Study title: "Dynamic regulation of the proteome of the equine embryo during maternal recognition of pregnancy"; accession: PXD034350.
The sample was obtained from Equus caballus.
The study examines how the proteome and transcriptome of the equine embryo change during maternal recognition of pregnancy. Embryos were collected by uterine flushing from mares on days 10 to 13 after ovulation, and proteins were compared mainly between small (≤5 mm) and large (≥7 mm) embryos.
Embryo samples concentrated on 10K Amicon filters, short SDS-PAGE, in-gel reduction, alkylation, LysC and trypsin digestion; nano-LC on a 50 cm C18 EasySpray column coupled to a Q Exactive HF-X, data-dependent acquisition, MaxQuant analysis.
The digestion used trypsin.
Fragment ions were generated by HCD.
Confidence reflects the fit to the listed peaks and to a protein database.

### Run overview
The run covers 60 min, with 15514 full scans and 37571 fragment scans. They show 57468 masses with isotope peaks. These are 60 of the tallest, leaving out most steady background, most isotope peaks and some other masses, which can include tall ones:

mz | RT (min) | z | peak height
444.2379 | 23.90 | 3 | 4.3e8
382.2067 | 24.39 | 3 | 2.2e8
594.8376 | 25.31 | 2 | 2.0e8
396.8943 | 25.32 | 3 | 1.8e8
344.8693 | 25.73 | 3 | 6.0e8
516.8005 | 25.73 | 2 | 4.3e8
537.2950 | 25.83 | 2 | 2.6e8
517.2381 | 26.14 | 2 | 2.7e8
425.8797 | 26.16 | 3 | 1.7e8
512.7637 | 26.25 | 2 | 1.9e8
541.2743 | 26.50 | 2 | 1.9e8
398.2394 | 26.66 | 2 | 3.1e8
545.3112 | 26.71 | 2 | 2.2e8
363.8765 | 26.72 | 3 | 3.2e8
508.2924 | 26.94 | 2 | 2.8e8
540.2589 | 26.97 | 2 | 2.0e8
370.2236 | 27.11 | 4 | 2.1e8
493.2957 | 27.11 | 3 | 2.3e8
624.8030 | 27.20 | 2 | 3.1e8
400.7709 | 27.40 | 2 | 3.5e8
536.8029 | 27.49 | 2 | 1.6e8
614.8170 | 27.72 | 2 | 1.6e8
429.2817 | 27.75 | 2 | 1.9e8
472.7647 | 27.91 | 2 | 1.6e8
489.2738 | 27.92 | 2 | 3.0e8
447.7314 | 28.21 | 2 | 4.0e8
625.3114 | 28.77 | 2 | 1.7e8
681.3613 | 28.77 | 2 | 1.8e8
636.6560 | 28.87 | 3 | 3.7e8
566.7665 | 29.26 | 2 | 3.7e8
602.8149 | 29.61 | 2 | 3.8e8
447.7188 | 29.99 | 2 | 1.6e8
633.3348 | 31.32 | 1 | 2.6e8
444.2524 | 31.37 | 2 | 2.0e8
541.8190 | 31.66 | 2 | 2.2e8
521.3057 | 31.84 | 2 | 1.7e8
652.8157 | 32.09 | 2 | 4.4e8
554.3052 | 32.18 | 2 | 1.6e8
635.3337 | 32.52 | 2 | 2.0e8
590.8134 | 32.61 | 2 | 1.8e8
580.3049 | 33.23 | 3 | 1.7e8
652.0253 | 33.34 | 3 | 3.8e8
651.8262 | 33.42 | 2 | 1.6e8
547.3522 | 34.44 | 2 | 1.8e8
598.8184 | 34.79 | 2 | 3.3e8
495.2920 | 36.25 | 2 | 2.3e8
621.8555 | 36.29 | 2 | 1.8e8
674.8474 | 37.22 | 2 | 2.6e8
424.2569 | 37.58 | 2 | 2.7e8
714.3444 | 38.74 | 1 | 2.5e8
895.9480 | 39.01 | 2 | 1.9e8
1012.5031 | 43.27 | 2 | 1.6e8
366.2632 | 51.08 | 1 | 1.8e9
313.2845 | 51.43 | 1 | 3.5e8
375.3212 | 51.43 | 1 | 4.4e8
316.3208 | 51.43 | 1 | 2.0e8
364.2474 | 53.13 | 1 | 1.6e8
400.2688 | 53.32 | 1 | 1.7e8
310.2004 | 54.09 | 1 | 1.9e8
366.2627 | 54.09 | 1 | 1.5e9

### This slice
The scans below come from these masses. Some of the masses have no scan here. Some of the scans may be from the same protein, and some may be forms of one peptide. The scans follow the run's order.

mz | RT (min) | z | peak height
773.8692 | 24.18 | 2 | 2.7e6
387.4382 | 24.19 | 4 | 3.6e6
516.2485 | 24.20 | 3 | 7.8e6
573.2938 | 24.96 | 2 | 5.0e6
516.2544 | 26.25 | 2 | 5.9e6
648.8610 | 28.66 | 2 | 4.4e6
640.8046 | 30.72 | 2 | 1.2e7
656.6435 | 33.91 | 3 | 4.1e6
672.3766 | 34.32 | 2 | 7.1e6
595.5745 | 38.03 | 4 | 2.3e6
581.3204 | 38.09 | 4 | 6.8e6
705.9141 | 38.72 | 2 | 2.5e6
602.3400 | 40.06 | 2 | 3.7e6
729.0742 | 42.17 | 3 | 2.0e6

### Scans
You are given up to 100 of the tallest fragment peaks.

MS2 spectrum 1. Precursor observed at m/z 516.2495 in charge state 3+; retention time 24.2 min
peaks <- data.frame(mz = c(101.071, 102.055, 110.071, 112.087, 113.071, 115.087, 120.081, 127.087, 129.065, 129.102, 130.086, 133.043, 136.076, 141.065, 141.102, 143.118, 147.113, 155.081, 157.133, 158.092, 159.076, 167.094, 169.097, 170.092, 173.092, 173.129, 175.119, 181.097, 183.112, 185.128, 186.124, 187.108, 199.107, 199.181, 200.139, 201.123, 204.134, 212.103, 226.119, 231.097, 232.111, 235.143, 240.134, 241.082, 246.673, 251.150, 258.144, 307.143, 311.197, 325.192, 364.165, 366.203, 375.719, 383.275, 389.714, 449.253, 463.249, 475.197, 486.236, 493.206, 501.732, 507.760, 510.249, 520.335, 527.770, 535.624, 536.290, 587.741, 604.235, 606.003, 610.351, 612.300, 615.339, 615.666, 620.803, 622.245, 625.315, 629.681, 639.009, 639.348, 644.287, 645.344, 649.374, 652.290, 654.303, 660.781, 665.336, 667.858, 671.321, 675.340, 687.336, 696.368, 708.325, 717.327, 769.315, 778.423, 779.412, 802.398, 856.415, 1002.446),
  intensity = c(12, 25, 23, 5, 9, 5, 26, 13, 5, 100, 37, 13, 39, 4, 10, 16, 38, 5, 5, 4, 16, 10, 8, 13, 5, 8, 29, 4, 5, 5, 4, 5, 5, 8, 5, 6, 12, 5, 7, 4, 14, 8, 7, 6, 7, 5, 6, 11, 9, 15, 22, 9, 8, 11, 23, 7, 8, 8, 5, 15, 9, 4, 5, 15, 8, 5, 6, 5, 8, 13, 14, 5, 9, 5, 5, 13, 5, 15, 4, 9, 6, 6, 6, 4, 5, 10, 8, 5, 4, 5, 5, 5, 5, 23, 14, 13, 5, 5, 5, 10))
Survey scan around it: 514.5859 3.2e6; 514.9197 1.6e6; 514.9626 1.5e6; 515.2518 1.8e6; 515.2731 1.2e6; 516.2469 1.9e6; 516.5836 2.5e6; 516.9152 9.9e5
What each peak is:
147.113 y1 +K
307.143 y2 +C(cam)
364.165 y3 +G
493.206 y4 +E
622.245 y5 +E
769.315 y6 +F
660.781 y10++
717.327 y11++ +L
383.275 b3 +ILR
520.335 b4 +H
649.374 b5 +E
325.192 b5++
778.423 b6 +E
389.714 b6++
463.249 b7++ +F
527.770 b8++ +E
620.803 b10++ +EG
129.102 y1-H2O
130.086 y1-NH3
475.197 y4-H2O
604.235 y5-H2O
708.325 y11-H2O++
199.181 a2
510.249 p-H2O+++
536.290 internal LRHE
102.055 immonium E
110.071 immonium H
112.087 immonium R-NH3
120.081 immonium F
133.043 immonium C(cam)
Call: ILRHEEFEEGC(cam)K, 99%
Source protein: Glyoxalase domain-containing protein 4 (GLOD4, K9KCF1)

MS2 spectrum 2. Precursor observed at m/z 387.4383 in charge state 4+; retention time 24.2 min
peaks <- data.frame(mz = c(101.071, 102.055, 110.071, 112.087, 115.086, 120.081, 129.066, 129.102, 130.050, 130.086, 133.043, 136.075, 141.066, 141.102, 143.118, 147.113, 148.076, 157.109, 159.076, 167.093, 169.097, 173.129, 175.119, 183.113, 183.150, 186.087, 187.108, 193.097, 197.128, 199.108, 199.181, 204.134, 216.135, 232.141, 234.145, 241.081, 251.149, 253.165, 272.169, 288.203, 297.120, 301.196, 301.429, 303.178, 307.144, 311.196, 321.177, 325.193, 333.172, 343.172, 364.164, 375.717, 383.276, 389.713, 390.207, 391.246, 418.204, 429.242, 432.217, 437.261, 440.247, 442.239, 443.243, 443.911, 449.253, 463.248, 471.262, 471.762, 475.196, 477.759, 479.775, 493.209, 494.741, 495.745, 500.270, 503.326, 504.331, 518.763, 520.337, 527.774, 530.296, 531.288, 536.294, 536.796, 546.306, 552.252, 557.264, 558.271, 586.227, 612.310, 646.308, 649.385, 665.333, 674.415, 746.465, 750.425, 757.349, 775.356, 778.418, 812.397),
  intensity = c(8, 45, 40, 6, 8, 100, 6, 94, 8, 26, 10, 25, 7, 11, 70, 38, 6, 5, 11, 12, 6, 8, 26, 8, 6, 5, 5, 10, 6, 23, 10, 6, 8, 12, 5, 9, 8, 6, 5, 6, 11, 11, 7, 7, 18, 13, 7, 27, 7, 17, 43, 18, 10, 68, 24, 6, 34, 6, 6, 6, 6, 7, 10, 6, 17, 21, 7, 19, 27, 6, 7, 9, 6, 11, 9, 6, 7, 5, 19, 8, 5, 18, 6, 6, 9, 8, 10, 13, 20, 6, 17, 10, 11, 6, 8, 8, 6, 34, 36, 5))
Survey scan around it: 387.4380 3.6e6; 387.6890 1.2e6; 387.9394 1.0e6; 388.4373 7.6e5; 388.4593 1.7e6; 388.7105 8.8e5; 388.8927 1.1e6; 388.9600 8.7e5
The same neutral mass as scan 1, at another charge and at about the same time. Shared peaks include that scan's b6, b6++, b7++, b8++, y1, y2, y3 and y4.
What each peak is:
147.113 y1 +K
307.144 y2 +C(cam)
364.164 y3 +G
493.209 y4 +E
383.276 b3 +ILR
520.337 b4 +H
649.385 b5 +E
325.193 b5++
778.418 b6 +E
389.713 b6++
463.248 b7++ +F
527.774 b8++ +E
129.102 y1-H2O
130.086 y1-NH3
475.196 y4-H2O
518.763 b8-H2O++
199.181 a2
750.425 a6
536.294 internal LRHE
552.252 internal RHEE
102.055 immonium E
110.071 immonium H
112.087 immonium R-NH3
120.081 immonium F
133.043 immonium C(cam)
Call: ILRHEEFEEGC(cam)K, 99%
Source protein: Glyoxalase domain-containing protein 4 (GLOD4, K9KCF1)

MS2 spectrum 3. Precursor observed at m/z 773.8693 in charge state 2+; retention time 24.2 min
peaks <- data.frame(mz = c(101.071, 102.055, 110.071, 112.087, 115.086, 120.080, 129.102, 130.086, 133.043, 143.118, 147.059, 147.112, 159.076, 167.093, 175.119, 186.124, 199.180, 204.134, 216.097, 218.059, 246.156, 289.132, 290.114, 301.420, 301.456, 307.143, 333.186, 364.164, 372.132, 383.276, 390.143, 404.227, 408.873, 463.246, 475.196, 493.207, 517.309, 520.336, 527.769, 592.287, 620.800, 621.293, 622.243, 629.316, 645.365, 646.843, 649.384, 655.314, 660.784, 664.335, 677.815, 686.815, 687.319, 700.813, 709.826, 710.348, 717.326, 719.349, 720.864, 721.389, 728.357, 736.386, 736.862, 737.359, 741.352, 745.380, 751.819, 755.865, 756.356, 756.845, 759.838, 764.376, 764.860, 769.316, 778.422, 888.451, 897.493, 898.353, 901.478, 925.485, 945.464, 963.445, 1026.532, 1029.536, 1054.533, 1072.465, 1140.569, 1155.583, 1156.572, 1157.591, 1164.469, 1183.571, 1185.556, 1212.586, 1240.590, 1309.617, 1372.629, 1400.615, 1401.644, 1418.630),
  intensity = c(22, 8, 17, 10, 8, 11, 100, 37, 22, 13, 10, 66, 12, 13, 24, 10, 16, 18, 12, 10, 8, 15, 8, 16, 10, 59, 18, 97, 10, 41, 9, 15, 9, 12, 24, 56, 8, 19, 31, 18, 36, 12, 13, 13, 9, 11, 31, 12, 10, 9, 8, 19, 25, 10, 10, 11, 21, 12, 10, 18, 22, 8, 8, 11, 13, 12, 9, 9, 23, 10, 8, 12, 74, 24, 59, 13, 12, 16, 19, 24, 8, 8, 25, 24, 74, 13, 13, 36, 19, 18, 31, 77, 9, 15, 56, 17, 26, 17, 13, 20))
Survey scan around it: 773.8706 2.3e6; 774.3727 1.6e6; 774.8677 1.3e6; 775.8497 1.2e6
The same neutral mass as scan 2, in a different charge state and at about the same time. Recurring here: scan 2's b5, b6, b7++, b8++, y1, y2, y3 and y4.
What each peak is:
147.112 y1 +K
307.143 y2 +C(cam)
364.164 y3 +G
493.207 y4 +E
622.243 y5 +E
769.316 y6 +F
898.353 y7 +E
1164.469 y9 +HE
660.784 y10++ +R
717.326 y11++ +L
383.276 b3 +ILR
520.336 b4 +H
649.384 b5 +E
778.422 b6 +E
925.485 b7 +F
463.246 b7++
1054.533 b8 +E
527.769 b8++
1183.571 b9 +E
592.287 b9++
1240.590 b10 +G
620.800 b10++
1400.615 b11 +C(cam)
700.813 b11++
129.102 y1-H2O
130.086 y1-NH3
289.132 y2-H2O
290.114 y2-NH3
475.196 y4-H2O
199.180 a2
897.493 a7
1026.532 a8
1155.583 a9
1372.629 a11
764.860 p-H2O++
218.059 internal GC(cam)
102.055 immonium E
110.071 immonium H
112.087 immonium R-NH3
120.080 immonium F
133.043 immonium C(cam)
Call: ILRHEEFEEGC(cam)K, 99%
Source protein: Glyoxalase domain-containing protein 4 (GLOD4, K9KCF1)

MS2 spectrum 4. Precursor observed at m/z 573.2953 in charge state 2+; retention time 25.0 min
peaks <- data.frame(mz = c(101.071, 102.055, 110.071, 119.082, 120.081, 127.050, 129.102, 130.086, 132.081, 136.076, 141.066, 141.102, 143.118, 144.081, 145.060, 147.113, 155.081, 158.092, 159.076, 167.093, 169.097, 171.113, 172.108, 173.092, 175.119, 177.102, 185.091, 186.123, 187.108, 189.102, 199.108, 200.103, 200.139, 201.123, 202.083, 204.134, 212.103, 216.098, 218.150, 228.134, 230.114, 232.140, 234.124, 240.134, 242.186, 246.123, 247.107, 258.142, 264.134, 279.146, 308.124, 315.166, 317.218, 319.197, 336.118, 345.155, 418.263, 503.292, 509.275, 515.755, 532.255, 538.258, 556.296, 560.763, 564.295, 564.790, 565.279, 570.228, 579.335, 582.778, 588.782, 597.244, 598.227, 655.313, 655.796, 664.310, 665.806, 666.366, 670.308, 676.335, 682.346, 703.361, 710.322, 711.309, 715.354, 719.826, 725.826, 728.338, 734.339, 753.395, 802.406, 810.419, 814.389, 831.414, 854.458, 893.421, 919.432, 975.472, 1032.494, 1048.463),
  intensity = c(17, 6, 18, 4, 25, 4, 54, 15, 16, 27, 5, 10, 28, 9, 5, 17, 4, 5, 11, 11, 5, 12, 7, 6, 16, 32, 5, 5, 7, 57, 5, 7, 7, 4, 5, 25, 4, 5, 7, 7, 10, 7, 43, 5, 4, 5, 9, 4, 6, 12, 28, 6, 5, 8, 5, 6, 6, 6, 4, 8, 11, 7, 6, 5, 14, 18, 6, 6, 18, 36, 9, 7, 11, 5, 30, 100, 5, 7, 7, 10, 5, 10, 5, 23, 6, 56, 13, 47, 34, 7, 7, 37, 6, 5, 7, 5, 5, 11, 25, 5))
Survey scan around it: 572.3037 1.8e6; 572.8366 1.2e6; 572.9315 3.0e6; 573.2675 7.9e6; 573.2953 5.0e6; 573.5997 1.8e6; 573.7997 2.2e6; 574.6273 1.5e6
What each peak is:
147.113 y1 +K
703.361 y5
831.414 y6 +Q
975.472 y8 +GS
1032.494 y9 +G
171.113 b2 +LG
228.134 b3 +G
315.166 b4 +S
129.102 y1-H2O
130.086 y1-NH3
242.186 y2-H2O
814.389 y6-NH3
143.118 a2
200.139 a3
101.071 immonium Q
102.055 immonium E
Call: LGGSQEE(cam)QIK, 20%; LGGSQE(cam)EQIK, 15%
Source protein: Transaldolase (TALDO1, A0A5F5PF23), if the peptide is right

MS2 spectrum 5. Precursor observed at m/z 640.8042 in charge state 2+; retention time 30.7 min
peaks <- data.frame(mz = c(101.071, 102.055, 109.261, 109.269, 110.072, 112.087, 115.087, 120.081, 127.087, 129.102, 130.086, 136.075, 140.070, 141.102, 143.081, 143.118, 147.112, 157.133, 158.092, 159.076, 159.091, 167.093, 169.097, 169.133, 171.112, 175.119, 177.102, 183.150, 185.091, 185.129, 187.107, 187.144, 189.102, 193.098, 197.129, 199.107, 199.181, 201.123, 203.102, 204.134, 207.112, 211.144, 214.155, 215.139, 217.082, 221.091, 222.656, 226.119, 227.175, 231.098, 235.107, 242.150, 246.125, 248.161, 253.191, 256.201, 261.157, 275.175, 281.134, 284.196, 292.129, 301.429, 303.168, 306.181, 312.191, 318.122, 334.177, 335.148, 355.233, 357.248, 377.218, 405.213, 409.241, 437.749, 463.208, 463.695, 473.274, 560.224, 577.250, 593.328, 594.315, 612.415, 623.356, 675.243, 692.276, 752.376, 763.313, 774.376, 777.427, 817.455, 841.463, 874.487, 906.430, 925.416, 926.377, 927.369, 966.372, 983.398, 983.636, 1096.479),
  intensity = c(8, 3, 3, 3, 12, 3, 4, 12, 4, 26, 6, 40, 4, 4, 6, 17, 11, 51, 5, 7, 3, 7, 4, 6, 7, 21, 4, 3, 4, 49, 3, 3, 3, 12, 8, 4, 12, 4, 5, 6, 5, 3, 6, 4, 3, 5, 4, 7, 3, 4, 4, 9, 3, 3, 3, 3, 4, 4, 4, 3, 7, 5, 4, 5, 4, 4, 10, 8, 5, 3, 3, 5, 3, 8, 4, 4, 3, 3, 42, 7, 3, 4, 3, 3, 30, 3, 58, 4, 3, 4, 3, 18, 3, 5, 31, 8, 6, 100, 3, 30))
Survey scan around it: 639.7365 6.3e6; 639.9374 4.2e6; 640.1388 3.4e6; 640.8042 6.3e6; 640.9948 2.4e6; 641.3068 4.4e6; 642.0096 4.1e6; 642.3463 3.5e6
What each peak is:
175.119 y1 +R
335.148 y2 +C(cam)
463.208 y3 +Q
577.250 y4 +N
692.276 y5 +D
763.313 y6 +A
926.377 y7 +Y
463.695 y7++
983.398 y8 +G
1096.479 y9 +L
185.129 b2 +AL
355.233 b4 +LG
158.092 y1-NH3
318.122 y2-NH3
560.224 y4-NH3
966.372 y8-NH3
157.133 a2
143.118 internal LG-CO
171.112 internal LG
193.098 internal GY-CO
199.181 internal LL-CO
207.112 internal YA-CO
221.091 internal GY
227.175 internal LL
235.107 internal YA
284.196 internal LLG
292.129 internal GYA
334.177 internal LGY
405.213 internal LGYA
101.071 immonium Q
112.087 immonium R-NH3
136.075 immonium Y
Call: ALLGYADNQC(cam)R, 99%
Source protein: Glyoxalase domain-containing protein 4 (GLOD4, K9KCF1)

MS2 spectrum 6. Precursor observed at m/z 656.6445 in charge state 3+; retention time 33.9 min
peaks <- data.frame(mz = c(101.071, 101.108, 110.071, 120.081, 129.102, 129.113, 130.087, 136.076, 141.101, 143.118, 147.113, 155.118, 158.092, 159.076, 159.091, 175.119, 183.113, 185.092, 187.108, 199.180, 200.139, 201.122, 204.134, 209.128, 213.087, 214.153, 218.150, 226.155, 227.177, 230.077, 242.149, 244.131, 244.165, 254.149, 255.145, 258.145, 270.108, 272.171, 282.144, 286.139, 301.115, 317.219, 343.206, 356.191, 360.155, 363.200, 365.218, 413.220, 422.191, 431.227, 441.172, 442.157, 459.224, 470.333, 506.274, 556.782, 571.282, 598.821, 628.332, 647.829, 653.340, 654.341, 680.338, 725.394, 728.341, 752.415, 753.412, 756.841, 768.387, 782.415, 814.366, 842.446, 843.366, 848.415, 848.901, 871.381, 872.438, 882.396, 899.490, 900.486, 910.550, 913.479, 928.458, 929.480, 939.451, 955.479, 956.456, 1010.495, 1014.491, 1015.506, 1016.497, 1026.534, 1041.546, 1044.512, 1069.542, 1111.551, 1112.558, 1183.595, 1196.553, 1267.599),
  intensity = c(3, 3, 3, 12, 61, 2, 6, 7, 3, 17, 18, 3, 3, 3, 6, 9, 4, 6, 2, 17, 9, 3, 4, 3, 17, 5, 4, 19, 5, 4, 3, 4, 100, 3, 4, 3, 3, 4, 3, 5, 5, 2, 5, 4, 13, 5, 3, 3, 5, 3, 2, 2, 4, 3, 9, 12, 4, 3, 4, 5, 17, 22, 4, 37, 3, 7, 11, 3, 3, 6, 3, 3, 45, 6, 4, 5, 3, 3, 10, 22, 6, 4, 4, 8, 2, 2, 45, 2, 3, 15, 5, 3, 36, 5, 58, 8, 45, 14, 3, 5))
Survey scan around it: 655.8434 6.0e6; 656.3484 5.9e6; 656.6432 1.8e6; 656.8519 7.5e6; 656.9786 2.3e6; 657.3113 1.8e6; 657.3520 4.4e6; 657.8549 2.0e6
What each peak is: none
Call: unknown

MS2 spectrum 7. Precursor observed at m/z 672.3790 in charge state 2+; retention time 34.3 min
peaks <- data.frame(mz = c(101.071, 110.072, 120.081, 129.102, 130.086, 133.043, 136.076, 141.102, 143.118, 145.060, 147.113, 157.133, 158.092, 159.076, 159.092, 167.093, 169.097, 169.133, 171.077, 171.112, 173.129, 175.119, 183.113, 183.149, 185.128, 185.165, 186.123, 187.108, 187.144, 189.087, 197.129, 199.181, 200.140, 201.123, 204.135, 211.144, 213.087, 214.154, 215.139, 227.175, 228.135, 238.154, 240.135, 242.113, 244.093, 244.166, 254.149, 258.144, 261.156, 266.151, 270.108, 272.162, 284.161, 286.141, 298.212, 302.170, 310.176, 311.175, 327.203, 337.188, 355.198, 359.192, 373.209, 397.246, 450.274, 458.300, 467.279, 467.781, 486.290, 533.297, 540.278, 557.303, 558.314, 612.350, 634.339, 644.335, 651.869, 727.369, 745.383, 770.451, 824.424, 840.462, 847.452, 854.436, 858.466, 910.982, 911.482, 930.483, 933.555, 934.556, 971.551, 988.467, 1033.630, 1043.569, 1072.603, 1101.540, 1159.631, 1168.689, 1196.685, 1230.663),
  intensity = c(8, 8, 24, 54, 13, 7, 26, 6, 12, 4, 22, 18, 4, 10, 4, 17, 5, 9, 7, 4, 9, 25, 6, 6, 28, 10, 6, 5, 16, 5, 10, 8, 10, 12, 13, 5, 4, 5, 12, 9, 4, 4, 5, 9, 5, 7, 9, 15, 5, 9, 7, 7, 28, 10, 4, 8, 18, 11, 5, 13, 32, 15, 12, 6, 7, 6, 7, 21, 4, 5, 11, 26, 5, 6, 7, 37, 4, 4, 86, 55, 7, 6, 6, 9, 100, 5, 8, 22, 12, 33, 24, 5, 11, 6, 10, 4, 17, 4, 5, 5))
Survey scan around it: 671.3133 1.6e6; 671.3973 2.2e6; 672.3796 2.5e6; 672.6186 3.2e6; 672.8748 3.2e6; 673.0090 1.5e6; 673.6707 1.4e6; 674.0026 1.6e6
What each peak is:
175.119 y1 +R
557.303 y4 +PD(cam)L
644.335 y5 +S
745.383 y6 +T
858.466 y7 +L
971.551 y8 +I
1072.603 y9 +T
1159.631 y10 +S
1230.663 y11 +A
185.128 b2 +IA
272.162 b3 +S
373.209 b4 +T
486.290 b5 +I
158.092 y1-NH3
540.278 y4-NH3
727.369 y6-H2O
840.462 y7-H2O
254.149 b3-H2O
355.198 b4-H2O
157.133 a2
244.166 a3
458.300 a5
284.161 internal STI-H2O
286.141 internal TSP
302.170 internal STI
Call: IASTILTSPD(cam)LR, 70%
Source protein: Aspartate aminotransferase, mitochondrial (GOT2, P08907), if the peptide is right

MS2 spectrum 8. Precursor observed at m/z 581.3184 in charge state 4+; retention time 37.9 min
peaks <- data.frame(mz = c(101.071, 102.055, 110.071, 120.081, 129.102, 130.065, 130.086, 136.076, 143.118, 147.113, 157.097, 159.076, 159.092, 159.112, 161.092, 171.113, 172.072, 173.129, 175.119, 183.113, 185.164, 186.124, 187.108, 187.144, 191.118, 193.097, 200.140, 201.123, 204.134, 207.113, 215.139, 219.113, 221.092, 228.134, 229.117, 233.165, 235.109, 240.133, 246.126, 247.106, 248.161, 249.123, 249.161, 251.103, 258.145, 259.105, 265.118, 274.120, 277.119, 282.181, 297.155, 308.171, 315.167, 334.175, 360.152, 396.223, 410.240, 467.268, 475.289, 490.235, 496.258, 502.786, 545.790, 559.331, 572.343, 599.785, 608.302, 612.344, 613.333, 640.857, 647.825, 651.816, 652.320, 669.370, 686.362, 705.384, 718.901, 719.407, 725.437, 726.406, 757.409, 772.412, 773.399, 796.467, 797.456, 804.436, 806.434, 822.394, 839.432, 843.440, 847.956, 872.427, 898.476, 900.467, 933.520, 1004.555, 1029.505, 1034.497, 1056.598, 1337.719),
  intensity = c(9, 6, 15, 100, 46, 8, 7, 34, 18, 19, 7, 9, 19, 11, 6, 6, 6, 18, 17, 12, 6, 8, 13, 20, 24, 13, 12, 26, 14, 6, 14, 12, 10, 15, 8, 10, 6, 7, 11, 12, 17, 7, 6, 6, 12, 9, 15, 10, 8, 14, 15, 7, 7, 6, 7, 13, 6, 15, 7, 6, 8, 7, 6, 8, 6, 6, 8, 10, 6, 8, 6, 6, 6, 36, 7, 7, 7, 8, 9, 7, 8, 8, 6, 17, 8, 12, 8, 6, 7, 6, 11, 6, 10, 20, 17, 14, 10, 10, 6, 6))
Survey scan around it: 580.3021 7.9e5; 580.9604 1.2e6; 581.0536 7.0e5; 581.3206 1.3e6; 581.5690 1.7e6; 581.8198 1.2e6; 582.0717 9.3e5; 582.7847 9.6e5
What each peak is:
147.113 y1 +K
248.161 y2 +T
475.289 y4 +QV
612.344 y5 +H
725.437 y6 +I
796.467 y7 +A
933.520 y8 +H
467.268 y8++
1004.555 y9 +A
502.786 y9++
559.331 y10++ +L
640.857 y11++ +Y
1337.719 y12 +G
669.370 y12++
718.901 y13++ +V
804.436 y15++ +GN
847.956 y16++ +S
898.476 y17++ +T
201.123 b2 +IS
772.412 b9
129.102 y1-H2O
130.086 y1-NH3
839.432 y16-NH3++
183.113 b2-H2O
282.181 b3-H2O
410.240 b5-H2O
173.129 a2
228.134 internal VAG
240.133 internal SVA-H2O
258.145 internal SVA
259.105 internal SGN
315.167 internal SVAG
334.175 internal GYL
360.152 internal TSGN
101.071 immonium Q
110.071 immonium H
136.076 immonium Y
719.407 y13++ 13C
Call: ISVAGVTSGNVGYLAHAIHQVTK, 99%
Source protein: Aspartate aminotransferase, mitochondrial (GOT2, P08907)

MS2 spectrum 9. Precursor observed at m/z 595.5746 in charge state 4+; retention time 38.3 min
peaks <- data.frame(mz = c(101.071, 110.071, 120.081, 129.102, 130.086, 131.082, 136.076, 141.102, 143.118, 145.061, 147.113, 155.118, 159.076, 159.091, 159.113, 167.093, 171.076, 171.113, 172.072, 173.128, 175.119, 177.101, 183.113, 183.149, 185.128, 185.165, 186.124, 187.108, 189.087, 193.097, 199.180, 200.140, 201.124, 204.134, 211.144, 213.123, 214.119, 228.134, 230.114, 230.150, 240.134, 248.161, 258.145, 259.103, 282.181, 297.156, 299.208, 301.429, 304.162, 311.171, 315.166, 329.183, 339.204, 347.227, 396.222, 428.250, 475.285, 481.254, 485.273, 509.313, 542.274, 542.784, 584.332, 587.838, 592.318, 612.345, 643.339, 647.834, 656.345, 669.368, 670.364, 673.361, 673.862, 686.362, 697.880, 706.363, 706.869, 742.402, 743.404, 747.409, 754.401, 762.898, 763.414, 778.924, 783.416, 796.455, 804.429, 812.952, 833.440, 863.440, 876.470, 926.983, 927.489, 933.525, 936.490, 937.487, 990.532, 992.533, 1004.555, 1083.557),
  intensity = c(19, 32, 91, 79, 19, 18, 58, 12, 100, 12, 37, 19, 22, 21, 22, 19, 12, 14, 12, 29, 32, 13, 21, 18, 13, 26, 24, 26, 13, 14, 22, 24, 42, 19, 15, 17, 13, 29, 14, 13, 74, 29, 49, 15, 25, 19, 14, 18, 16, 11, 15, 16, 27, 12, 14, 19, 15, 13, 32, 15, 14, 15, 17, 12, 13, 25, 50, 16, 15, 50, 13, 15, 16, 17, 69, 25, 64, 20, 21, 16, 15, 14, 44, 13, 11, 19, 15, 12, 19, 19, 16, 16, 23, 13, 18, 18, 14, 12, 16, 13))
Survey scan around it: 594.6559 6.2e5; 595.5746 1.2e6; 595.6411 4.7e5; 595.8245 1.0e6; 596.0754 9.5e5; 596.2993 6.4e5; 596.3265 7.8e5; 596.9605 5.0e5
What each peak is: none
Call: unknown

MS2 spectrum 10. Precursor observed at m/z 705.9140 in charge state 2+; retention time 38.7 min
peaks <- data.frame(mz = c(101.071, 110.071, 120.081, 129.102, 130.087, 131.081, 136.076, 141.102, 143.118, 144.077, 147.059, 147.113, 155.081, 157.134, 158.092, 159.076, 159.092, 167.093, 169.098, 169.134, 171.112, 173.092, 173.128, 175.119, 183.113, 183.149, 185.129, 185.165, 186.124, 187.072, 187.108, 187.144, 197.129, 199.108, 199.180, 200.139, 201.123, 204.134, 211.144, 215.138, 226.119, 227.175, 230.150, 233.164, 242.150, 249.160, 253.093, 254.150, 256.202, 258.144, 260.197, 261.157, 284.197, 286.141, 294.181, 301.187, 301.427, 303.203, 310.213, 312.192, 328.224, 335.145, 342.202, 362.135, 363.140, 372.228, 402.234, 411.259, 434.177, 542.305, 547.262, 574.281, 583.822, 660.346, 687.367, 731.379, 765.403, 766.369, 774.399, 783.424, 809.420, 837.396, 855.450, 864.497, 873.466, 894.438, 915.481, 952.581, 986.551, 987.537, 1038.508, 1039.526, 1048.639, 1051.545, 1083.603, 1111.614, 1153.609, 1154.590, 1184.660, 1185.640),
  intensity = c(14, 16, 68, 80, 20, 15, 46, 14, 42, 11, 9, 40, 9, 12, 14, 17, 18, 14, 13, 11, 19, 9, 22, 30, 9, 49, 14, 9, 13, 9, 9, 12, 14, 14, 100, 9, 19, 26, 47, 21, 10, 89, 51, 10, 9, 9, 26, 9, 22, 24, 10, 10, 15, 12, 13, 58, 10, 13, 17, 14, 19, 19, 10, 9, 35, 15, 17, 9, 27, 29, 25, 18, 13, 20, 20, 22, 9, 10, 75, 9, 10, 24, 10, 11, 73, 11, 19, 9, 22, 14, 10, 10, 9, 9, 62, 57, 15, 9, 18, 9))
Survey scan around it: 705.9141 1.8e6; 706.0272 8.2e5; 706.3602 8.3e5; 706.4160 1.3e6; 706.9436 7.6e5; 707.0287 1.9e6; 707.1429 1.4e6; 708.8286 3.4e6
What each peak is:
147.113 y1 +K
204.134 y2 +G
301.187 y3 +P
402.234 y4 +T
574.281 y5 +D(cam)
687.367 y6 +L
774.399 y7 +S
873.466 y8 +V
986.551 y9 +L
1083.603 y10 +P
542.305 y10++
1184.660 y11 +T
227.175 b2 +IL
328.224 b3 +T
129.102 y1-H2O
130.087 y1-NH3
186.124 y2-H2O
187.108 y2-NH3
855.450 y8-H2O
583.822 y11-H2O++
310.213 b3-H2O
199.180 a2
294.181 internal LTP-H2O
312.192 internal LTP
411.259 internal TPLV
Call: ILTPLVSLD(cam)TPGK, 75%
Source protein: Glyoxalase domain-containing protein 4 (GLOD4, K9KCF1), if the peptide is right

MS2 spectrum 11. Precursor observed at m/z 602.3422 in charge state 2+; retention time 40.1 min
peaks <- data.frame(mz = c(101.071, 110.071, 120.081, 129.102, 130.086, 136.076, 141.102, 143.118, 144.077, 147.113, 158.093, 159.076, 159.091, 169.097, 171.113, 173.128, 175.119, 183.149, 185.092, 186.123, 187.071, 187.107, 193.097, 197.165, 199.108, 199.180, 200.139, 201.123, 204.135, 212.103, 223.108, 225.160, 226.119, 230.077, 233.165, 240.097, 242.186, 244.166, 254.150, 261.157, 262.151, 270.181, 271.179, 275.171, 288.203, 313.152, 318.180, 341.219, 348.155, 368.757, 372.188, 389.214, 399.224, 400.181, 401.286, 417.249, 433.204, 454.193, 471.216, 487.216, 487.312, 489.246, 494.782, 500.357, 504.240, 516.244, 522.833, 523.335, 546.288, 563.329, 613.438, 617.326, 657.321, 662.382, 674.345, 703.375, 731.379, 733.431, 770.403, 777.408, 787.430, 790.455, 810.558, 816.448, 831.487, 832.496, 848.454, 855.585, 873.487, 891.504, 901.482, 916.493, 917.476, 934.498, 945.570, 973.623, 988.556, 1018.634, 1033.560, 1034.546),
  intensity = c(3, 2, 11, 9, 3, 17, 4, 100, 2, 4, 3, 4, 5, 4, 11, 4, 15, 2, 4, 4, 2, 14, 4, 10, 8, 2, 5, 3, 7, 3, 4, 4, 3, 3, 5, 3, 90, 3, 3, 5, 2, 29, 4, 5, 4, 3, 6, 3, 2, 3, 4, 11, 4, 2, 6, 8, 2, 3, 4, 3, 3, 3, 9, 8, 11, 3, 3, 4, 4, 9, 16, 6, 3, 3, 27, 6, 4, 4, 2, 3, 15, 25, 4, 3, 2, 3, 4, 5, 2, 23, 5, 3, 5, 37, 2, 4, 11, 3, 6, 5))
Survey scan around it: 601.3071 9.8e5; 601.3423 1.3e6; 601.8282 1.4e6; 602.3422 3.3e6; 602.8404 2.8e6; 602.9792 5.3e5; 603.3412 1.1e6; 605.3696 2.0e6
What each peak is:
147.113 y1 +K
204.135 y2 +G
275.171 y3 +A
389.214 y4 +N
504.240 y5 +D
617.326 y6 +L
674.345 y7 +G
787.430 y8 +L
934.498 y9 +F
1033.560 y10 +V
171.113 b1 +(cam)-L
270.181 b2 +V
417.249 b3 +F
129.102 y1-H2O
130.086 y1-NH3
186.123 y2-H2O
187.107 y2-NH3
372.188 y4-NH3
487.216 y5-NH3
657.321 y7-NH3
770.403 y8-NH3
916.493 y9-H2O
917.476 y9-NH3
143.118 a1
242.186 a2
230.077 internal DN
233.165 internal FL-CO
261.157 internal FL
318.180 internal FLG
399.224 internal LGLD
400.181 internal GLDN
120.081 immonium F
Call: (cam)-LVFLGLDNAGK, 85%
Source protein: small monomeric GTPase (SAR1A, F7BD89)

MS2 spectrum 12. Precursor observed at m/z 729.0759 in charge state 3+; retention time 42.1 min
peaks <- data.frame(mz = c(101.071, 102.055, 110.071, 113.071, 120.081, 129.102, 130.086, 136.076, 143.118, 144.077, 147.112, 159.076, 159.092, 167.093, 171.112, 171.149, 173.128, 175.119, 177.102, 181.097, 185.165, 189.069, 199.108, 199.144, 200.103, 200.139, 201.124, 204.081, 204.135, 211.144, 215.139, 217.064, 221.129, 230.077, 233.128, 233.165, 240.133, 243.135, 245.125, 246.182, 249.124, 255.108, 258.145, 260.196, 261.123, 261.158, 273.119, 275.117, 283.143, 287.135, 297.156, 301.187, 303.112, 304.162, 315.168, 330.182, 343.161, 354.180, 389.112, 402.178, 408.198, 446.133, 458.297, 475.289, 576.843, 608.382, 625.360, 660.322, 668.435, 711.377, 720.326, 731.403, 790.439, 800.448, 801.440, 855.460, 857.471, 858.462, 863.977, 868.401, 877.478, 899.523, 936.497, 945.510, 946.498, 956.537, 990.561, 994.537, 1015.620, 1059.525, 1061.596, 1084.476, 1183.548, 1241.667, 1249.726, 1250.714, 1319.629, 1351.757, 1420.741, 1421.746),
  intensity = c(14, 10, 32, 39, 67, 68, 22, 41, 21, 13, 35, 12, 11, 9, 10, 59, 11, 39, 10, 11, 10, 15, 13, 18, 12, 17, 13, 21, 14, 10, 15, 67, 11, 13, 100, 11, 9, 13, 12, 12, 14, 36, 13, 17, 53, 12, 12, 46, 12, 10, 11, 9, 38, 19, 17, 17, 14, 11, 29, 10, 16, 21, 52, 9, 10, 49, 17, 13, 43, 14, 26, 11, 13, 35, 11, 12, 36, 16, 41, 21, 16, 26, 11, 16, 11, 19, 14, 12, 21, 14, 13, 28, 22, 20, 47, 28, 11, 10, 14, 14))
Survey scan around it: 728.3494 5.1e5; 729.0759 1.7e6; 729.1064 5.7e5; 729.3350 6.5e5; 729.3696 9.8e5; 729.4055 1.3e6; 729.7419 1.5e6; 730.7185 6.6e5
What each peak is:
147.112 y1 +K
260.196 y2 +I
458.297 y4 +PT
668.435 y6 +PL
1015.620 y9 +SFL
576.843 y10++ +H
1249.726 y11 +P
625.360 y11++
790.439 y14++ +TQT
863.977 y15++ +F
945.510 y16++ +Y
199.144 b2 +VV
129.102 y1-H2O
130.086 y1-NH3
731.403 y13-NH3++
855.460 b15-H2O++
171.149 a2
101.071 immonium Q
110.071 immonium H
120.081 immonium F
136.076 immonium Y
Call: VVPYFTQTPHSFLPLPTIK, 99%
Source protein: Basement membrane-specific heparan sulfate proteoglycan core protein (HSPG2, F7DMY7)

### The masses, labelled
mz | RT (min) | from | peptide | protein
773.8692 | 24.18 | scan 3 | ILRHEEFEEGC(cam)K | GLOD4
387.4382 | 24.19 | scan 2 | ILRHEEFEEGC(cam)K | GLOD4
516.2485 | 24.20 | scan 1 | ILRHEEFEEGC(cam)K | GLOD4
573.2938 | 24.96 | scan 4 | LGGSQEE(cam)QIK (only a guess) | TALDO1, if the peptide is right
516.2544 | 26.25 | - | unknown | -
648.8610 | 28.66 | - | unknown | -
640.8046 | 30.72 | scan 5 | ALLGYADNQC(cam)R | GLOD4
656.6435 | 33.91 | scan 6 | unknown | -
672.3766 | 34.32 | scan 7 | IASTILTSPD(cam)LR (uncertain) | GOT2, if the peptide is right
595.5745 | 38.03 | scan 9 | unknown | -
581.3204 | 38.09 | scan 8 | ISVAGVTSGNVGYLAHAIHQVTK | GOT2
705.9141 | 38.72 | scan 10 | ILTPLVSLD(cam)TPGK (uncertain) | GLOD4, if the peptide is right
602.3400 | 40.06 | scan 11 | (cam)-LVFLGLDNAGK | SAR1A
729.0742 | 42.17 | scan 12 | VVPYFTQTPHSFLPLPTIK | HSPG2

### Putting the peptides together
- Scans 1, 2, 3 and 5: 2 peptides of Glyoxalase domain-containing protein 4 (GLOD4, K9KCF1). These scans cover residues 31-42 and 173-183 of its 298 residues. Scan 10 may belong here too.